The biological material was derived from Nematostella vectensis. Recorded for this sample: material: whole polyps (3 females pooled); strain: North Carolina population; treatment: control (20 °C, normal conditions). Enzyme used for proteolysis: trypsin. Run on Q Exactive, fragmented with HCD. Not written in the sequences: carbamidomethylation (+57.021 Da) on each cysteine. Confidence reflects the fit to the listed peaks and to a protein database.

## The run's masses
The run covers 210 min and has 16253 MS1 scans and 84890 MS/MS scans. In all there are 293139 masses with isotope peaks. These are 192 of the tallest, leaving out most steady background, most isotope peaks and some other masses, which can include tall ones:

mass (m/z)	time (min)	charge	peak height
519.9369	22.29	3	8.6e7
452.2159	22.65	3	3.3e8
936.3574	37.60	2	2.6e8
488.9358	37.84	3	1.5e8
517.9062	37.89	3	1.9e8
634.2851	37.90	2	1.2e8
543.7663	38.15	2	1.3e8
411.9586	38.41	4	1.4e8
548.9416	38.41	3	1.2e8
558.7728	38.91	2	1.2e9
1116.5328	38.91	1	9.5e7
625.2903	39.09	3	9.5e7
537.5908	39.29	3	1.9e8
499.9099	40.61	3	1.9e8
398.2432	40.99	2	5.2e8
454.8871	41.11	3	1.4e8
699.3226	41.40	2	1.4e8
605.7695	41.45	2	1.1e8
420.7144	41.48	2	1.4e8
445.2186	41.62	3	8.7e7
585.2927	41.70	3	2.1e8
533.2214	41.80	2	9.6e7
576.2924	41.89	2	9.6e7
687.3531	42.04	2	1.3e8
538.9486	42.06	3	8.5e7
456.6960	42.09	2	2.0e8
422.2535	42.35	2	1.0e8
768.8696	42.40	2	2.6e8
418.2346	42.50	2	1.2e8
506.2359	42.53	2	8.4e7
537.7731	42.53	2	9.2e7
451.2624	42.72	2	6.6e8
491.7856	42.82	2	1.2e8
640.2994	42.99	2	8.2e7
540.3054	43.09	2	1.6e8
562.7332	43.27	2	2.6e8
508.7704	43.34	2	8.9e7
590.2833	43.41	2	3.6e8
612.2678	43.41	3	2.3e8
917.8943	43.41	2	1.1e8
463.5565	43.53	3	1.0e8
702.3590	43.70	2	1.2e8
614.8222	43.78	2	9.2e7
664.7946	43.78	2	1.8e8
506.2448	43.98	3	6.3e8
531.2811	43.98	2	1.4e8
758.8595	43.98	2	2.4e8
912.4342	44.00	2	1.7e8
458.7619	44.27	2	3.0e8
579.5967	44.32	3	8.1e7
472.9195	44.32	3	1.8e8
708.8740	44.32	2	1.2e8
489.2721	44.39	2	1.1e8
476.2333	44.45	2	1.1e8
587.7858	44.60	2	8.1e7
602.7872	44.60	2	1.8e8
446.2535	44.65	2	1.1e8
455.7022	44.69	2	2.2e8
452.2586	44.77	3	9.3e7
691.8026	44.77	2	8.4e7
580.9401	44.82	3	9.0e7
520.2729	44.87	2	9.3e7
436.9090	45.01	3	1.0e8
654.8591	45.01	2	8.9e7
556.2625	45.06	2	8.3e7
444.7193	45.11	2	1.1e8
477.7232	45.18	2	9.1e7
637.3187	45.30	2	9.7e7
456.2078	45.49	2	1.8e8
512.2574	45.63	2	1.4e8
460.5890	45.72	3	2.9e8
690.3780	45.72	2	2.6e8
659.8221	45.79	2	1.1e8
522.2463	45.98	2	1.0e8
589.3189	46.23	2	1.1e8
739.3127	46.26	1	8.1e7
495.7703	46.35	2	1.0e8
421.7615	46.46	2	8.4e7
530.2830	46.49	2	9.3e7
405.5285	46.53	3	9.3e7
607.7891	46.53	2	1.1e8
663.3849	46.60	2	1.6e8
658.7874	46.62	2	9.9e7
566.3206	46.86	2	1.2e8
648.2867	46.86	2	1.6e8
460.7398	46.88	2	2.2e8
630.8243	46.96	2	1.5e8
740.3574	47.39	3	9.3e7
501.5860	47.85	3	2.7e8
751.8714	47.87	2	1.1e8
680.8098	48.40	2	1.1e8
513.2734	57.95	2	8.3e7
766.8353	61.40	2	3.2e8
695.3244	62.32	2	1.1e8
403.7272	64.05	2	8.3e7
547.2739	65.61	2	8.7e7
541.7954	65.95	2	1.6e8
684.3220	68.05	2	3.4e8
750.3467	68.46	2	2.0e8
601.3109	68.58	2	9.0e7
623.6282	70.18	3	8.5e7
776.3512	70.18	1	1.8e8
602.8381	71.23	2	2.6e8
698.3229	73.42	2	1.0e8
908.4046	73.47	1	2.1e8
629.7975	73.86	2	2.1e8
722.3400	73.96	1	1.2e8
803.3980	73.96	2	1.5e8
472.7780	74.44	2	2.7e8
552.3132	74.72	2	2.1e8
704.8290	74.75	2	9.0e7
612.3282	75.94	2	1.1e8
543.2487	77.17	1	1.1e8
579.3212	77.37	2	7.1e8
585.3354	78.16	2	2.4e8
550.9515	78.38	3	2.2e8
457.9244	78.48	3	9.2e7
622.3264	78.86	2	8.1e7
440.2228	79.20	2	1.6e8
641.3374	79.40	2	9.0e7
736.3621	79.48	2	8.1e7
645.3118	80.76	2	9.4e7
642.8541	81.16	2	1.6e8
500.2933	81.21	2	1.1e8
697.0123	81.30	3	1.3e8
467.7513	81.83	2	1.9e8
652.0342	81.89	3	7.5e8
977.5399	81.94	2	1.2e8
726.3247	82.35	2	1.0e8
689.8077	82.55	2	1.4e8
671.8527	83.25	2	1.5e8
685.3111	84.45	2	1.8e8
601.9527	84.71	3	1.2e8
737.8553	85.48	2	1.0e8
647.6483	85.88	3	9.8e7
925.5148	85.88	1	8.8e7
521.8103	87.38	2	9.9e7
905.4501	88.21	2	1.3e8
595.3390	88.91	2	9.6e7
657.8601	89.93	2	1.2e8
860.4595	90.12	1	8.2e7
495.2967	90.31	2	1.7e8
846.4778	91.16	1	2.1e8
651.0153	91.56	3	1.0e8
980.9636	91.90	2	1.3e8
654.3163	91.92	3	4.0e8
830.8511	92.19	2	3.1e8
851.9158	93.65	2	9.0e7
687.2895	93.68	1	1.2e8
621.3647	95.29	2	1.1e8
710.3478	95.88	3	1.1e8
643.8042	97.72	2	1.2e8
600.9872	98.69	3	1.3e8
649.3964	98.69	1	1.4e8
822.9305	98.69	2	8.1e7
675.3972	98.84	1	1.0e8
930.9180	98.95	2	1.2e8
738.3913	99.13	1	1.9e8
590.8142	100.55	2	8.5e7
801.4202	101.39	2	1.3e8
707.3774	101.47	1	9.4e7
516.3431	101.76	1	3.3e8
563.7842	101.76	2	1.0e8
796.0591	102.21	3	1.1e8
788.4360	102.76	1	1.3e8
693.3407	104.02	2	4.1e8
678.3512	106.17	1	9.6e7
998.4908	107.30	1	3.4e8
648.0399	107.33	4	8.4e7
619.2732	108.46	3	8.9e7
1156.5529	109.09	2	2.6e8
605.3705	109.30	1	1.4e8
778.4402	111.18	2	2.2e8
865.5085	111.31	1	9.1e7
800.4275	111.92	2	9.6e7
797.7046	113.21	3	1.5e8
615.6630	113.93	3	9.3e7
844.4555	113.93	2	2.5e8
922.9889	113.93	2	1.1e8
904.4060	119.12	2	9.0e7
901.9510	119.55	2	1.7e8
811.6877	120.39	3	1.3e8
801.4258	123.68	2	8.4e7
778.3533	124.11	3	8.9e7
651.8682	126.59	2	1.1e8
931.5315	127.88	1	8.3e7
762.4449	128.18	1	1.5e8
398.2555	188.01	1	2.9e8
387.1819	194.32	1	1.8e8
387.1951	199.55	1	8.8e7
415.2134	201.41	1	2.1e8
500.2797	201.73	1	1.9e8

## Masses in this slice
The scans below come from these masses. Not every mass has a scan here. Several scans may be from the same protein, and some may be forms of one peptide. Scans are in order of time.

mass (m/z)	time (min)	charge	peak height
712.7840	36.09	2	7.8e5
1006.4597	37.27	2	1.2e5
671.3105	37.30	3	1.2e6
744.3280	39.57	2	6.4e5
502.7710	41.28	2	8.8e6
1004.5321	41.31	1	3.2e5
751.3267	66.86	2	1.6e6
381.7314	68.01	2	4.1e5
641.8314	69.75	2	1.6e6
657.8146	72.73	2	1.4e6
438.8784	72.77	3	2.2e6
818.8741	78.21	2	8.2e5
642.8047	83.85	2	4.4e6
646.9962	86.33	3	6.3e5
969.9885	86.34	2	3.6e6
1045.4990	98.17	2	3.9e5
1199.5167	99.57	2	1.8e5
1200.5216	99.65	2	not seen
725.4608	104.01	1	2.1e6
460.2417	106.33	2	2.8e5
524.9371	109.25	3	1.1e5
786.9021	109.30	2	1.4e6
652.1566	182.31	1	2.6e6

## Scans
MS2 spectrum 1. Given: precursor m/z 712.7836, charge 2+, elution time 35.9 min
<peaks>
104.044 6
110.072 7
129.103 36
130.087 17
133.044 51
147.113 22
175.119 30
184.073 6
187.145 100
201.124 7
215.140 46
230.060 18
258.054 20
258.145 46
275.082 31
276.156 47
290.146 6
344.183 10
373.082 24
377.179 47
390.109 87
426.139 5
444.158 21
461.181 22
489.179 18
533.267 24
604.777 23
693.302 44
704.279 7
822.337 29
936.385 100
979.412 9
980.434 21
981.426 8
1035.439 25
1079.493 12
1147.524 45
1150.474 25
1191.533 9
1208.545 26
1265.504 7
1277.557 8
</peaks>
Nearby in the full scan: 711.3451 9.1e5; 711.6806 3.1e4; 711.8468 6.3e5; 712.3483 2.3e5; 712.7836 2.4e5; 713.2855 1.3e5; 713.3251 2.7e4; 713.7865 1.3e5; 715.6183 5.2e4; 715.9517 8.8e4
Peak assignments: y1 +R (175.119) | y2 +D (290.146) | y3 +S (377.179) | y5 +GV (533.267) | y6 +C (693.302) | y7 +E (822.337) | y8 +N (936.385) | y9 +V (1035.439) | y10 +D (1150.474) | b2 +CN (275.082) | b3 +D (390.109) | b4 +V (489.179) | b2-NH3 (258.054) | b3-NH3 (373.082) | a1 (133.044) | a4 (461.181) | precursor-NH3 2+ (704.279)
Proposed sequence: CNDVNECGVSDR - 99%

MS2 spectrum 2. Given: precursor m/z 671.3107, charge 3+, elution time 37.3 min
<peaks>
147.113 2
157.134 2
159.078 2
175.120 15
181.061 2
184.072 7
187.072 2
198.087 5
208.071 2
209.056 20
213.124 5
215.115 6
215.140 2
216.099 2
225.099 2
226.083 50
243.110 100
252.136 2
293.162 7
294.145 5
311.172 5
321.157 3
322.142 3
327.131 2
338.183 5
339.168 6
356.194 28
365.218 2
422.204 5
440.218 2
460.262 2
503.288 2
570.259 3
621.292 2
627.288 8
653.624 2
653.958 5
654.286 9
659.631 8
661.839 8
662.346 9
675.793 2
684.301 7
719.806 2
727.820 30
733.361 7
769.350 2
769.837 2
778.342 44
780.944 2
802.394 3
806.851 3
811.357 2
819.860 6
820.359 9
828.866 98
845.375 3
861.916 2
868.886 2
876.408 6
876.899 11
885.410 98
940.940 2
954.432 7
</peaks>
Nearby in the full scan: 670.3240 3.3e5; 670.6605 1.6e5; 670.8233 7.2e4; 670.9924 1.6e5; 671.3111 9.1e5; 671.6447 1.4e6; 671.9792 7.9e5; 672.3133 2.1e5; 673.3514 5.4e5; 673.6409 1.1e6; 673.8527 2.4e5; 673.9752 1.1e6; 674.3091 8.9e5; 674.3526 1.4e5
Peak assignments: y1 +R (175.120) | y3 +RE (460.262) | y6 +GSE (733.361) | y9 2+ +NYE (570.259) | y11 2+ +NN (684.301) | y12 2+ +S (727.820) | y13 2+ +T (778.342) | y14 2+ +T (828.866) | y15 2+ +L (885.410) | b2 +NQ (243.110) | b3 +L (356.194) | y7-NH3 (845.375) | y11-NH3 2+ (675.793) | y13-NH3 2+ (769.837) | y14-H2O 2+ (819.860) | y14-NH3 2+ (820.359) | y15-H2O 2+ (876.408) | y15-NH3 2+ (876.899) | b2-H2O (225.099) | b2-NH3 (226.083) | b3-H2O (338.183) | b3-NH3 (339.168) | b4-NH3 (440.218) | a2 (215.115) | internal EG-CO (159.078) | internal EG (187.072) | internal LT (215.140)
Proposed sequence: NQLTTSNNNYEGSERER - 99%

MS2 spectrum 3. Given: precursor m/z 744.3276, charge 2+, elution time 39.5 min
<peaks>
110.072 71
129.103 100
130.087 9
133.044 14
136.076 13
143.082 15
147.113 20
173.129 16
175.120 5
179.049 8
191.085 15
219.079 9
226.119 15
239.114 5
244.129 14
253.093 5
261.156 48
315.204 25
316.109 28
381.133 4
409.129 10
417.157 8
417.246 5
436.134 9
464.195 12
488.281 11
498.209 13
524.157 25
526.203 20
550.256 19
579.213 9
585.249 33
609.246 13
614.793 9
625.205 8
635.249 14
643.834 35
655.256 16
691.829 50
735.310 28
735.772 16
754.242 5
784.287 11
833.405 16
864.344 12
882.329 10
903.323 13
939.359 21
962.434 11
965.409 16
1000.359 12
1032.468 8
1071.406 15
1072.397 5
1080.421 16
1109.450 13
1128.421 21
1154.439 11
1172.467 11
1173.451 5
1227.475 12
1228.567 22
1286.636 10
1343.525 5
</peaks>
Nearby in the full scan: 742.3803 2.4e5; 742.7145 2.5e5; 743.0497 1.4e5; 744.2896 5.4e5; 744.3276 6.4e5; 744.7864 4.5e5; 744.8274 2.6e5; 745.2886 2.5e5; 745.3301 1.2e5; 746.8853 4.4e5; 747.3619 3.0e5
Peak assignments: y1 +K (147.113) | y2 +N (261.156) | y4 +GV (417.246) | y5 +A (488.281) | y8 +ESE (833.405) | y9 +E (962.434) | y10 2+ +H (550.256) | b4 (526.203) | b5 +E (655.256) | b6 +E (784.287) | b8 +SE (1000.359) | b9 +A (1071.406) | b10 +G (1128.421) | b11 +V (1227.475) | y1-H2O (129.103) | y1-NH3 (130.087) | y2-NH3 (244.129) | a4 (498.209) | precursor-H2O 2+ (735.310) | H immonium (110.072) | Y immonium (136.076)
Proposed sequence: (-17.03)-QNYHEESEAGVNK - 99%

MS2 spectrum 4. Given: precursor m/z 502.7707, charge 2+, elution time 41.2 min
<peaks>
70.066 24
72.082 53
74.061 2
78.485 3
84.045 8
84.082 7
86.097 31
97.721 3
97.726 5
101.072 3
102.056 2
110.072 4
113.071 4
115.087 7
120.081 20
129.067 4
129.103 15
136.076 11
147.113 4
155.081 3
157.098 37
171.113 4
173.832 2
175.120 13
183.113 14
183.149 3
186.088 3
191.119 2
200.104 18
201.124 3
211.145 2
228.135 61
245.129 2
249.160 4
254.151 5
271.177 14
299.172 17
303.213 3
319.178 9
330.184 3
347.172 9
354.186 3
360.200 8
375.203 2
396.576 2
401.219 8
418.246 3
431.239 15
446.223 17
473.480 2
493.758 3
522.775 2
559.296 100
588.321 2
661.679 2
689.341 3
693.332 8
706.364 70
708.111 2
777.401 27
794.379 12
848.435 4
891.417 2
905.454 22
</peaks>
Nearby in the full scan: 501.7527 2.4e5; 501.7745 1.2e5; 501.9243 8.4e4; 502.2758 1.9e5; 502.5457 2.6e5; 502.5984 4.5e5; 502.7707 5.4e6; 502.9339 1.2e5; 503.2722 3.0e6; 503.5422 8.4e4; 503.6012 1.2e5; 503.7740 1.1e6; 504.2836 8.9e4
Peak assignments: y1 +R (175.120) | y3 +GQ (360.200) | y4 +A (431.239) | y6 +GA (559.296) | y7 +F (706.364) | y8 +A (777.401) | y9 +A (848.435) | y10 +G (905.454) | b2 +VG (157.098) | b3 +A (228.135) | b4 +A (299.172) | y7-NH3 (689.341) | a2 (129.103) | a4 (271.177) | internal GA (129.067) | internal GQ (186.088) | internal GAA (200.104) | internal GAAF (347.172) | V immonium (72.082) | Q-NH3 immonium (84.045) | Q immonium (101.072) | F immonium (120.081)
Proposed sequence: VGAAFGAAGQR - 99%

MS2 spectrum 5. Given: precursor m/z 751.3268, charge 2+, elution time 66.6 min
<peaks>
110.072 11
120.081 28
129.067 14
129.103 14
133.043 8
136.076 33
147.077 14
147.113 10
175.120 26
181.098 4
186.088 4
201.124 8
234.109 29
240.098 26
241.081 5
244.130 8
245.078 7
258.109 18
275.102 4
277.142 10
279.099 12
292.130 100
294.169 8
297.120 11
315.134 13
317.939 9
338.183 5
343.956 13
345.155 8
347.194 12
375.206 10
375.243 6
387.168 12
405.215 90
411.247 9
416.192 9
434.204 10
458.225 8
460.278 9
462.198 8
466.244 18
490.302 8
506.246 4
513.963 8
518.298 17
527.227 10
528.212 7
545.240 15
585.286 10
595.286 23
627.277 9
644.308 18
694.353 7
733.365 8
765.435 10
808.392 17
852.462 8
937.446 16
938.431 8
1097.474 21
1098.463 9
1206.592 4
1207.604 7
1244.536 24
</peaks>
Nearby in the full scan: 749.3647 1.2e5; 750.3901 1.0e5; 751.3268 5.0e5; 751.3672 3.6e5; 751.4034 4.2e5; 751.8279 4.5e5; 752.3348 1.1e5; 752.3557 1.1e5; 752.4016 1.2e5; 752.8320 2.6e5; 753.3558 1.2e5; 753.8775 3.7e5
Peak assignments: y1 +R (175.120) | y2 +Y (338.183) | y4 +GA (466.244) | y5 +E (595.286) | y6 +V (694.353) | y7 +N (808.392) | y8 +E (937.446) | y9 +C (1097.474) | y10 +F (1244.536) | b2 +EQ (258.109) | b2-H2O (240.098) | b2-NH3 (241.081) | b3-H2O (387.168) | internal GAY (292.130) | F immonium (120.081) | C(cam) immonium (133.043) | Y immonium (136.076)
Proposed sequence: EQFCENVEGAYR - 99%

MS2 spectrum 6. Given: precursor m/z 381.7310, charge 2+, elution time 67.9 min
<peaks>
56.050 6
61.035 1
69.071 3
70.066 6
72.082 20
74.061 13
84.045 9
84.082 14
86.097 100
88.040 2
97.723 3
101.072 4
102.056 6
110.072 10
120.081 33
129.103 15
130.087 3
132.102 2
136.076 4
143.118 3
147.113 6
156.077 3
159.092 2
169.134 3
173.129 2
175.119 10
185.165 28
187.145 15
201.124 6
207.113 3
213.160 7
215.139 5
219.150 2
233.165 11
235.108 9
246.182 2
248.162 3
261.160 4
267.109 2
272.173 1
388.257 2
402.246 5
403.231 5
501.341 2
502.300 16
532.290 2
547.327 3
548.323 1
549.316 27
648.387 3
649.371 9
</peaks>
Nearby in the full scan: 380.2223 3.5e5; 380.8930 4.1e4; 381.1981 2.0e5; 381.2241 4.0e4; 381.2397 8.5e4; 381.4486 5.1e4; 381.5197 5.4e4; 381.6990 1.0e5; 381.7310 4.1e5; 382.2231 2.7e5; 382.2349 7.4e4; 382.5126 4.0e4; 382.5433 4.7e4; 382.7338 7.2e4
Peak assignments: y1 +K (147.113) | y4 +AAN (403.231) | y6 +FV (649.371) | b2 +LF (261.160) | b5 +VAA (502.300) | y1-H2O (129.103) | y1-NH3 (130.087) | a2 (233.165) | V immonium (72.082) | K-NH3 immonium (84.082) | L/I immonium (86.097) | F immonium (120.081)
Proposed sequence: LFVAANK - 80%

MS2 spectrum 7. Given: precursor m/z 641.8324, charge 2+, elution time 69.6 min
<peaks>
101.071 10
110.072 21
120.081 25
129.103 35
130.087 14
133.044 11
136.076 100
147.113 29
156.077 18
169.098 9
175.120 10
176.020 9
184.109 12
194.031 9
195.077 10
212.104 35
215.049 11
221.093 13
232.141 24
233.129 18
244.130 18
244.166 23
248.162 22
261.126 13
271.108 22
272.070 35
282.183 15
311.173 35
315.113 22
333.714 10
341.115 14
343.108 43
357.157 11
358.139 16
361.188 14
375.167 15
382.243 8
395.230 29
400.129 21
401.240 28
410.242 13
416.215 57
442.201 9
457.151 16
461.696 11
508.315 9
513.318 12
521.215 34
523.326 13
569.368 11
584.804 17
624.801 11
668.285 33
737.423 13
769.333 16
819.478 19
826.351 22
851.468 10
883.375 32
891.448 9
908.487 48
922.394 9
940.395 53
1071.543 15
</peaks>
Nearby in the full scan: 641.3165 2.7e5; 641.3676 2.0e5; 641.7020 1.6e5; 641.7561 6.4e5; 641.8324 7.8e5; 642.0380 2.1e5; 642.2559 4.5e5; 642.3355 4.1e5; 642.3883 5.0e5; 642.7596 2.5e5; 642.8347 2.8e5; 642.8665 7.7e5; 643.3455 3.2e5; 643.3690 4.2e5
Peak assignments: y1 +K (147.113) | y2 +T (248.162) | y3 +F (395.230) | y4 +I (508.315) | y7 +GTA (737.423) | y8 +N (851.468) | y9 +G (908.487) | y10 +Y (1071.543) | y11 2+ +P (584.804) | b2 +NP (212.104) | b3 +Y (375.167) | y1-H2O (129.103) | y1-NH3 (130.087) | b2-NH3 (195.077) | b3-H2O (357.157) | b3-NH3 (358.139) | a2 (184.109) | F immonium (120.081) | Y immonium (136.076)
Proposed sequence: NPYGNGTAIFTK - 99%

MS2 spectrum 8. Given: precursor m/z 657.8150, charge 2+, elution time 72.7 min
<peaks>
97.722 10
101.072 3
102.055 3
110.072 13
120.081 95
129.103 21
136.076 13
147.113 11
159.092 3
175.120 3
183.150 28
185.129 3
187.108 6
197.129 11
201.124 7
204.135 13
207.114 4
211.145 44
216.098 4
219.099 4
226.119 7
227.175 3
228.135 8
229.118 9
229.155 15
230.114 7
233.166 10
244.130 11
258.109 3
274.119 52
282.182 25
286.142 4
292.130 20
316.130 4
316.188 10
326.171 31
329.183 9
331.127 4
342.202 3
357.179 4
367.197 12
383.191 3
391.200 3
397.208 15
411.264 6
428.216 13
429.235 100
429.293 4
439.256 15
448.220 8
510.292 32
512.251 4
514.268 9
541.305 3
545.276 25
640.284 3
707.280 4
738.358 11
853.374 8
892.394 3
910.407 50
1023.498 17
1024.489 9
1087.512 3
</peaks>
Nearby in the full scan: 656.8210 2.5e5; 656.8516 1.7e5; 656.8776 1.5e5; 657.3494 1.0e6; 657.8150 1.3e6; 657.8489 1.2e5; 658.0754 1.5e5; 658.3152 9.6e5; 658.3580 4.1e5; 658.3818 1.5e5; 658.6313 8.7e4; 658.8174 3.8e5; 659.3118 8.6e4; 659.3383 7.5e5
Peak assignments: y1 +K (147.113) | y2 +G (204.135) | y3 +Y (367.197) | y4 +F (514.268) | y6 +SH (738.358) | y8 +GD (910.407) | y9 +L (1023.498) | y9 2+ (512.251) | b3 +GSF (292.130) | y1-H2O (129.103) | y2-NH3 (187.108) | y8-H2O (892.394) | b3-H2O (274.119) | internal LGD (286.142) | H immonium (110.072) | F immonium (120.081) | Y immonium (136.076)
Proposed sequence: GSFLGDSHFYGK - 99%

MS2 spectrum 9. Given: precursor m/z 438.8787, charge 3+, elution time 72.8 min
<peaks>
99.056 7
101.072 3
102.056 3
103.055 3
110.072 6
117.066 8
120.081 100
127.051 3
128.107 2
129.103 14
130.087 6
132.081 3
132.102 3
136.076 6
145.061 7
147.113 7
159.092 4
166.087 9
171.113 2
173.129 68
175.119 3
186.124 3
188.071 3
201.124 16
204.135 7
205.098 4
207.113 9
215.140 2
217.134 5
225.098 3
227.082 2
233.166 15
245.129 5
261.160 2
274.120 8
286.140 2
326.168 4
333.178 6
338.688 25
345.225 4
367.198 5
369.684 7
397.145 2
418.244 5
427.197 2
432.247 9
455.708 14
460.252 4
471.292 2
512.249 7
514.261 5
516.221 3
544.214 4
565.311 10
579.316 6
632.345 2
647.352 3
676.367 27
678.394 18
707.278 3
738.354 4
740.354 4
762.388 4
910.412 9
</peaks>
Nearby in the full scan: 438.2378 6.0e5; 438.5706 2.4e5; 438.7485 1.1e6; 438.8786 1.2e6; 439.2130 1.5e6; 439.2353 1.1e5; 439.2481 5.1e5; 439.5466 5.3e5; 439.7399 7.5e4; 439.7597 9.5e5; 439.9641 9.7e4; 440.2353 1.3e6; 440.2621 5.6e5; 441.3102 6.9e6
The same neutral mass as scan 8, at another charge and at about the same time. Shared peaks include scan 8's y1, y2, y3, y4, y6, y8 and y9 2+.
Peak assignments: y1 +K (147.113) | y2 +G (204.135) | y3 +Y (367.198) | y4 +F (514.261) | y5 2+ +H (326.168) | y6 +S (738.354) | y6 2+ (369.684) | y7 2+ +D (427.197) | y8 +G (910.412) | y8 2+ (455.708) | y9 2+ +L (512.249) | b2 +GS (145.061) | y1-H2O (129.103) | y1-NH3 (130.087) | y2-H2O (186.124) | b2-H2O (127.051) | b3-H2O (274.120) | a2 (117.066) | internal LGD (286.140) | internal GDSH (397.145) | H immonium (110.072) | F immonium (120.081) | Y immonium (136.076)
Proposed sequence: GSFLGDSHFYGK - 99%

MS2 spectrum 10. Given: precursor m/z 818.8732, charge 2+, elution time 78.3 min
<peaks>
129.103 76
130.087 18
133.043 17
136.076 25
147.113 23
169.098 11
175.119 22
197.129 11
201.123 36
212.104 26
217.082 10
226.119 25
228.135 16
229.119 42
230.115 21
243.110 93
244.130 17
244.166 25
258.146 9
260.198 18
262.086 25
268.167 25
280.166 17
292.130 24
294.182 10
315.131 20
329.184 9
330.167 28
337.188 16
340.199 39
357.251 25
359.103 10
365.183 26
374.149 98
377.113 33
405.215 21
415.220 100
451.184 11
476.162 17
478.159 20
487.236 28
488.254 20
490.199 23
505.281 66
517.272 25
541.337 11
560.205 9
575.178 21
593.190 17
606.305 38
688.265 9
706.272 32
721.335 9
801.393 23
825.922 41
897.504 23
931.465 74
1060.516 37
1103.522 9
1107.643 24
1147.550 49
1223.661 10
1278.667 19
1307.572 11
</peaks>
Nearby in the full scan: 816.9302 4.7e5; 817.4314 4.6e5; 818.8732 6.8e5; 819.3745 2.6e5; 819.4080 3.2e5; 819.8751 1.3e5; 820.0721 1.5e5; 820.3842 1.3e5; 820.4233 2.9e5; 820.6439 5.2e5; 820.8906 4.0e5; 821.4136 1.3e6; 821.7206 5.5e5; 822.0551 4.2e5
Peak assignments: y1 +R (175.119) | y5 (606.305) | y6 +D (721.335) | y8 +IP (931.465) | y9 +E (1060.516) | y10 +S (1147.550) | y11 +C (1307.572) | b2 +ID (229.119) | b3 +T (330.167) | b4 +C (490.199) | b6 +SE (706.272) | b6-H2O (688.265) | a2 (201.123) | internal DTC-H2O (359.103) | internal DTC (377.113) | internal TCSE (478.159) | C(cam) immonium (133.043)
Proposed sequence: IDTCSEIPDCASIR - 99%

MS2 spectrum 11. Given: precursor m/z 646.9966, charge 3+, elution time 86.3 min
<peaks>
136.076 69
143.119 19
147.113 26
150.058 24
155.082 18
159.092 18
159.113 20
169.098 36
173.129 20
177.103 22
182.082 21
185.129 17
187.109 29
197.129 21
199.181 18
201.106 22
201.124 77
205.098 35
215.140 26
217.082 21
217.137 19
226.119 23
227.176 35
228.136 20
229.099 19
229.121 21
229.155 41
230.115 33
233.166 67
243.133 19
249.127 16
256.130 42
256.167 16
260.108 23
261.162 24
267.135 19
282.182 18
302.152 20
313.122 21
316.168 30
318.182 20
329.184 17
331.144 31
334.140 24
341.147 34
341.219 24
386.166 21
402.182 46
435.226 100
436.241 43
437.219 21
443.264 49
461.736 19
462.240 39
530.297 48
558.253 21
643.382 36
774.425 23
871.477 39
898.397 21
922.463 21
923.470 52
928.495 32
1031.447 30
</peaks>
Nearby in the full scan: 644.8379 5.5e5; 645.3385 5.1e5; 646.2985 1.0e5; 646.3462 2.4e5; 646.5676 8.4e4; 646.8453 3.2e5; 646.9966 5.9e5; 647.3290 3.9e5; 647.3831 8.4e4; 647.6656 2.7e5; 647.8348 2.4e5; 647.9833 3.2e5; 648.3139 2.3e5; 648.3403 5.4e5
Peak assignments: y1 +K (147.113) | y4 +PQA (443.264) | y5 +S (530.297) | y6 +I (643.382) | y7 +M (774.425) | y8 +P (871.477) | y8 2+ (436.241) | y9 +G (928.495) | b2 +VS (187.109) | b6 (558.253) | b10 (898.397) | y2-NH3 (201.124) | y3-NH3 (329.184) | b2-H2O (169.098) | a2 (159.113) | internal PGA (226.119) | internal DQP (341.147)
Proposed sequence: VSAGDQPGADLGPMISPQAK - 99%

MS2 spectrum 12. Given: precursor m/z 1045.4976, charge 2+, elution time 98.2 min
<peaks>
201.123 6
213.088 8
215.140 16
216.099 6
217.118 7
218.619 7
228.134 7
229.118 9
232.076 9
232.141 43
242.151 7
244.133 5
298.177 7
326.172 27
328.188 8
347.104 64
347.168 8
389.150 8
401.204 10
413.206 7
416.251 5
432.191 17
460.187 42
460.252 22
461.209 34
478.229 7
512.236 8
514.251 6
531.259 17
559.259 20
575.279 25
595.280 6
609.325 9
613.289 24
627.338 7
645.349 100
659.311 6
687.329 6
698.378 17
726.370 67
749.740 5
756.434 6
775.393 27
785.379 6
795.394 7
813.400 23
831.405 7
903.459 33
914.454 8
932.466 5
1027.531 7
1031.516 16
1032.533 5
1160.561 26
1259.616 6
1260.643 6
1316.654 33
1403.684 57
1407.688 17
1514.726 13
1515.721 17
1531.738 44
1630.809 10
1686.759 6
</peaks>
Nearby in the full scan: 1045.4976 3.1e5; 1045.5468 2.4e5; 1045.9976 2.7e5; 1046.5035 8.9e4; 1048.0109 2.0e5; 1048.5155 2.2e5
Peak assignments: y2 +GR (232.141) | y3 +D (347.168) | y4 +L (460.252) | y5 +D (575.279) | y7 +SL (775.393) | y9 +GA (903.459) | y10 +Q (1031.516) | y11 +E (1160.561) | y12 +V (1259.616) | y13 +G (1316.654) | y14 +S (1403.684) | y15 +Q (1531.738) | y16 +V (1630.809) | b2 +AC (232.076) | b3 +D (347.104) | b4 +L (460.187) | b5 +V (559.259) | b15 (1515.721) | y15-NH3 (1514.726) | a4 (432.191) | a5 (531.259) | internal SL (201.123) | internal QS (216.099) | internal VQ (228.134) | internal DL (229.118) | internal DLV (328.188) | internal CDL (389.150)
Proposed sequence: ACDLVQSGVEQGASLDLDGR - 99%

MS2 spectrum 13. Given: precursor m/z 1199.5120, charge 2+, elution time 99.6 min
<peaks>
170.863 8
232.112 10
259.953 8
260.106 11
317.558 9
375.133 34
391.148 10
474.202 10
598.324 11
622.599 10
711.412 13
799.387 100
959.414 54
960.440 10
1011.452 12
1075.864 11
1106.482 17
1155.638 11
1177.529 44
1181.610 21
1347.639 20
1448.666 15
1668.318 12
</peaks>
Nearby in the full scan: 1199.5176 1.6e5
Peak assignments: y7 (799.387) | y8 +C (959.414) | y9 +F (1106.482) | y10 +A (1177.529) | y12 +GI (1347.639) | y13 +T (1448.666) | b2 +CV (260.106) | b3 +D (375.133) | b4 +V (474.202) | a2 (232.112)
Proposed sequence: CVDVDECATGIAFCPPGNVCR picked at isotope +1 - 90%

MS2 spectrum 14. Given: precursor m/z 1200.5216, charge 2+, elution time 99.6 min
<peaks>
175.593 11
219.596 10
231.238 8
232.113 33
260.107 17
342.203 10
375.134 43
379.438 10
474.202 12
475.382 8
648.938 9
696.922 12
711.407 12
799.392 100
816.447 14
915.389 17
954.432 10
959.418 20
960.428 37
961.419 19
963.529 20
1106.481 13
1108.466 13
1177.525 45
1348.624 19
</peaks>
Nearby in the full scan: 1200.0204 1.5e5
Peak assignments: y7 (799.392) | y8 +C (959.418) | y9 +F (1106.481) | y10 +A (1177.525) | b2 +CV (260.107) | b3 +D (375.134) | b4 +V (474.202) | a2 (232.113) | y8 13C (960.428)
Proposed sequence: CVDVDECATGIAFCPPGNVCR picked at isotope +3 - 90%

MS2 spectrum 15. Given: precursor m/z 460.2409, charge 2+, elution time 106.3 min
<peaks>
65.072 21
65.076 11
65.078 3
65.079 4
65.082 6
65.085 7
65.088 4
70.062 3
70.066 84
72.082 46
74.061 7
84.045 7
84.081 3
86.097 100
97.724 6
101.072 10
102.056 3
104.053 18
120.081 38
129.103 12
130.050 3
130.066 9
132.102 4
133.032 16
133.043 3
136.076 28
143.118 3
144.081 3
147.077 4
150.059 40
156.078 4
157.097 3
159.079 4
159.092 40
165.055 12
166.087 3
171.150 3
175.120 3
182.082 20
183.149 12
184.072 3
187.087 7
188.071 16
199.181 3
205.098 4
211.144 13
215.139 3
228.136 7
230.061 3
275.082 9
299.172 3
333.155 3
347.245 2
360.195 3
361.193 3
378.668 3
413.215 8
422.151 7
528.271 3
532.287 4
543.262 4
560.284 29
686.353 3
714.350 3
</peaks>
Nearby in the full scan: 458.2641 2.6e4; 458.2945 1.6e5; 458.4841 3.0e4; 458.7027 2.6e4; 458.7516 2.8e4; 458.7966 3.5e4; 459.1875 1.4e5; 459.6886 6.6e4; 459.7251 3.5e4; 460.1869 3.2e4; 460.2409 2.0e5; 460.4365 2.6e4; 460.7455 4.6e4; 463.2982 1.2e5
Peak assignments: y1 +M (150.059) | y3 +PI (360.195) | b2 +VQ (228.136) | b3 +A (299.172) | b4 +N (413.215) | b5 +F (560.284) | b5-NH3 (543.262) | a5 (532.287) | internal PI-CO (183.149) | internal PI (211.144) | internal ANF (333.155) | P immonium (70.066) | V immonium (72.082) | Q-NH3 immonium (84.045) | L/I immonium (86.097) | Q immonium (101.072) | M immonium (104.053) | F immonium (120.081)
Proposed sequence: VQANFPIM - 90%

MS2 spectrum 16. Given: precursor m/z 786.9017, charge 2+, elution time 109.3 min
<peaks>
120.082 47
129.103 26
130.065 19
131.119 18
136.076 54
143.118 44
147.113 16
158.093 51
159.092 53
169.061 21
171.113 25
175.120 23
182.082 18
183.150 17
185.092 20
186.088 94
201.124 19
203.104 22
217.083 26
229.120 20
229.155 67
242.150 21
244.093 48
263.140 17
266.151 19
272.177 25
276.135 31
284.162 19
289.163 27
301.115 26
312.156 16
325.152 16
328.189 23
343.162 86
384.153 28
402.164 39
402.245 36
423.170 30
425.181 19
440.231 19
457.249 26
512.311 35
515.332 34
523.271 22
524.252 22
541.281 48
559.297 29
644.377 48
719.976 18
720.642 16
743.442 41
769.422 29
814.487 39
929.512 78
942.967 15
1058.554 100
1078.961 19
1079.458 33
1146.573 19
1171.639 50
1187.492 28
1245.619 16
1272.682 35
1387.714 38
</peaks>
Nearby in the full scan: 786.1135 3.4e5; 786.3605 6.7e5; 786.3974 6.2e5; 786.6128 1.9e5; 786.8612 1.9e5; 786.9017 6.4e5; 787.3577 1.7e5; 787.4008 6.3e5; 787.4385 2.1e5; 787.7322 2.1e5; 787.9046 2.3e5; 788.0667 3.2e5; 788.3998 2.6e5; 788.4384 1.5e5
Peak assignments: y1 +R (175.120) | y2 +N (289.163) | y3 +I (402.245) | y4 +I (515.332) | y5 +E (644.377) | y6 +V (743.442) | y7 +A (814.487) | y8 +D (929.512) | y9 +E (1058.554) | y10 +L (1171.639) | y11 +T (1272.682) | y12 +D (1387.714) | b2 +NA (186.088) | b3 +D (301.115) | b4 +T (402.164) | b2-NH3 (169.061) | b4-H2O (384.153) | a2 (158.093)
Proposed sequence: NADTLEDAVEIINR - 99%

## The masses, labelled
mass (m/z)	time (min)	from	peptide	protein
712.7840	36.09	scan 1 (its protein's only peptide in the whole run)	CNDVNECGVSDR	EGF-like domain-containing protein (A7S7V4) (rests on one peptide)
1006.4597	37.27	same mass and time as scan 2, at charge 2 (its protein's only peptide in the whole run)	NQLTTSNNNYEGSERER	Uncharacterized protein (A7SJS7) (rests on one peptide)
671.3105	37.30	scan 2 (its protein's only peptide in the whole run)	NQLTTSNNNYEGSERER	Uncharacterized protein (A7SJS7) (rests on one peptide)
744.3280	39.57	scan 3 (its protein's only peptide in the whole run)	(-17.03)-QNYHEESEAGVNK	Ferritin (A7SXI8) (rests on one peptide)
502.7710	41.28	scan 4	VGAAFGAAGQR	methylmalonate-semialdehyde dehydrogenase (CoA acylating) (A7RGP1)
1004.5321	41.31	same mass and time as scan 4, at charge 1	VGAAFGAAGQR	methylmalonate-semialdehyde dehydrogenase (CoA acylating) (A7RGP1)
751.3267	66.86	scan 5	EQFCENVEGAYR	EGF-like domain-containing protein (A7RVN4)
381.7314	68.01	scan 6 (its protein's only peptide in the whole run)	LFVAANK (uncertain)	Uncharacterized protein (A7T740), if the peptide is right (rests on one peptide)
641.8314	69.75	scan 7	NPYGNGTAIFTK	methylmalonate-semialdehyde dehydrogenase (CoA acylating) (A7RGP1)
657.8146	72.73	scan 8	GSFLGDSHFYGK	methylmalonate-semialdehyde dehydrogenase (CoA acylating) (A7RGP1)
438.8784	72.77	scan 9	GSFLGDSHFYGK	methylmalonate-semialdehyde dehydrogenase (CoA acylating) (A7RGP1)
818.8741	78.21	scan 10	IDTCSEIPDCASIR	EGF-like domain-containing protein (A7RVN4)
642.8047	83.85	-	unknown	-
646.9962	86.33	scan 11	VSAGDQPGADLGPMISPQAK	methylmalonate-semialdehyde dehydrogenase (CoA acylating) (A7RGP1)
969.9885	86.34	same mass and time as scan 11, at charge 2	VSAGDQPGADLGPMISPQAK	methylmalonate-semialdehyde dehydrogenase (CoA acylating) (A7RGP1)
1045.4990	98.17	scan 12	ACDLVQSGVEQGASLDLDGR	methylmalonate-semialdehyde dehydrogenase (CoA acylating) (A7RGP1)
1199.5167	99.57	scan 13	CVDVDECATGIAFCPPGNVCR picked at isotope +1	EGF-like domain-containing protein (A7RVN4)
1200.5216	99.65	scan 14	CVDVDECATGIAFCPPGNVCR picked at isotope +3	EGF-like domain-containing protein (A7RVN4)
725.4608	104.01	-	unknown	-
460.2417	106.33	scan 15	VQANFPIM	methylmalonate-semialdehyde dehydrogenase (CoA acylating) (A7RGP1)
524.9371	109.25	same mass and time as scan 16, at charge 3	NADTLEDAVEIINR	methylmalonate-semialdehyde dehydrogenase (CoA acylating) (A7RGP1)
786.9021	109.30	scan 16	NADTLEDAVEIINR	methylmalonate-semialdehyde dehydrogenase (CoA acylating) (A7RGP1)
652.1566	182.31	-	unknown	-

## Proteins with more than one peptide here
- Scans 4, 7, 8, 9, 11, 12, 15 and 16: 7 peptides of methylmalonate-semialdehyde dehydrogenase (CoA acylating) (NEMVEDRAFT_v1g177644, A7RGP1). These scans cover residues 302-312, 341-360, 363-382, 423-448, 485-496 and 522-529 of its 530 residues.
- Scans 5, 10, 13 and 14: 3 peptides of EGF-like domain-containing protein (NEMVEDRAFT_v1g182469, A7RVN4). These scans cover residues 49-69, 243-254 and 447-460 of its 564 residues.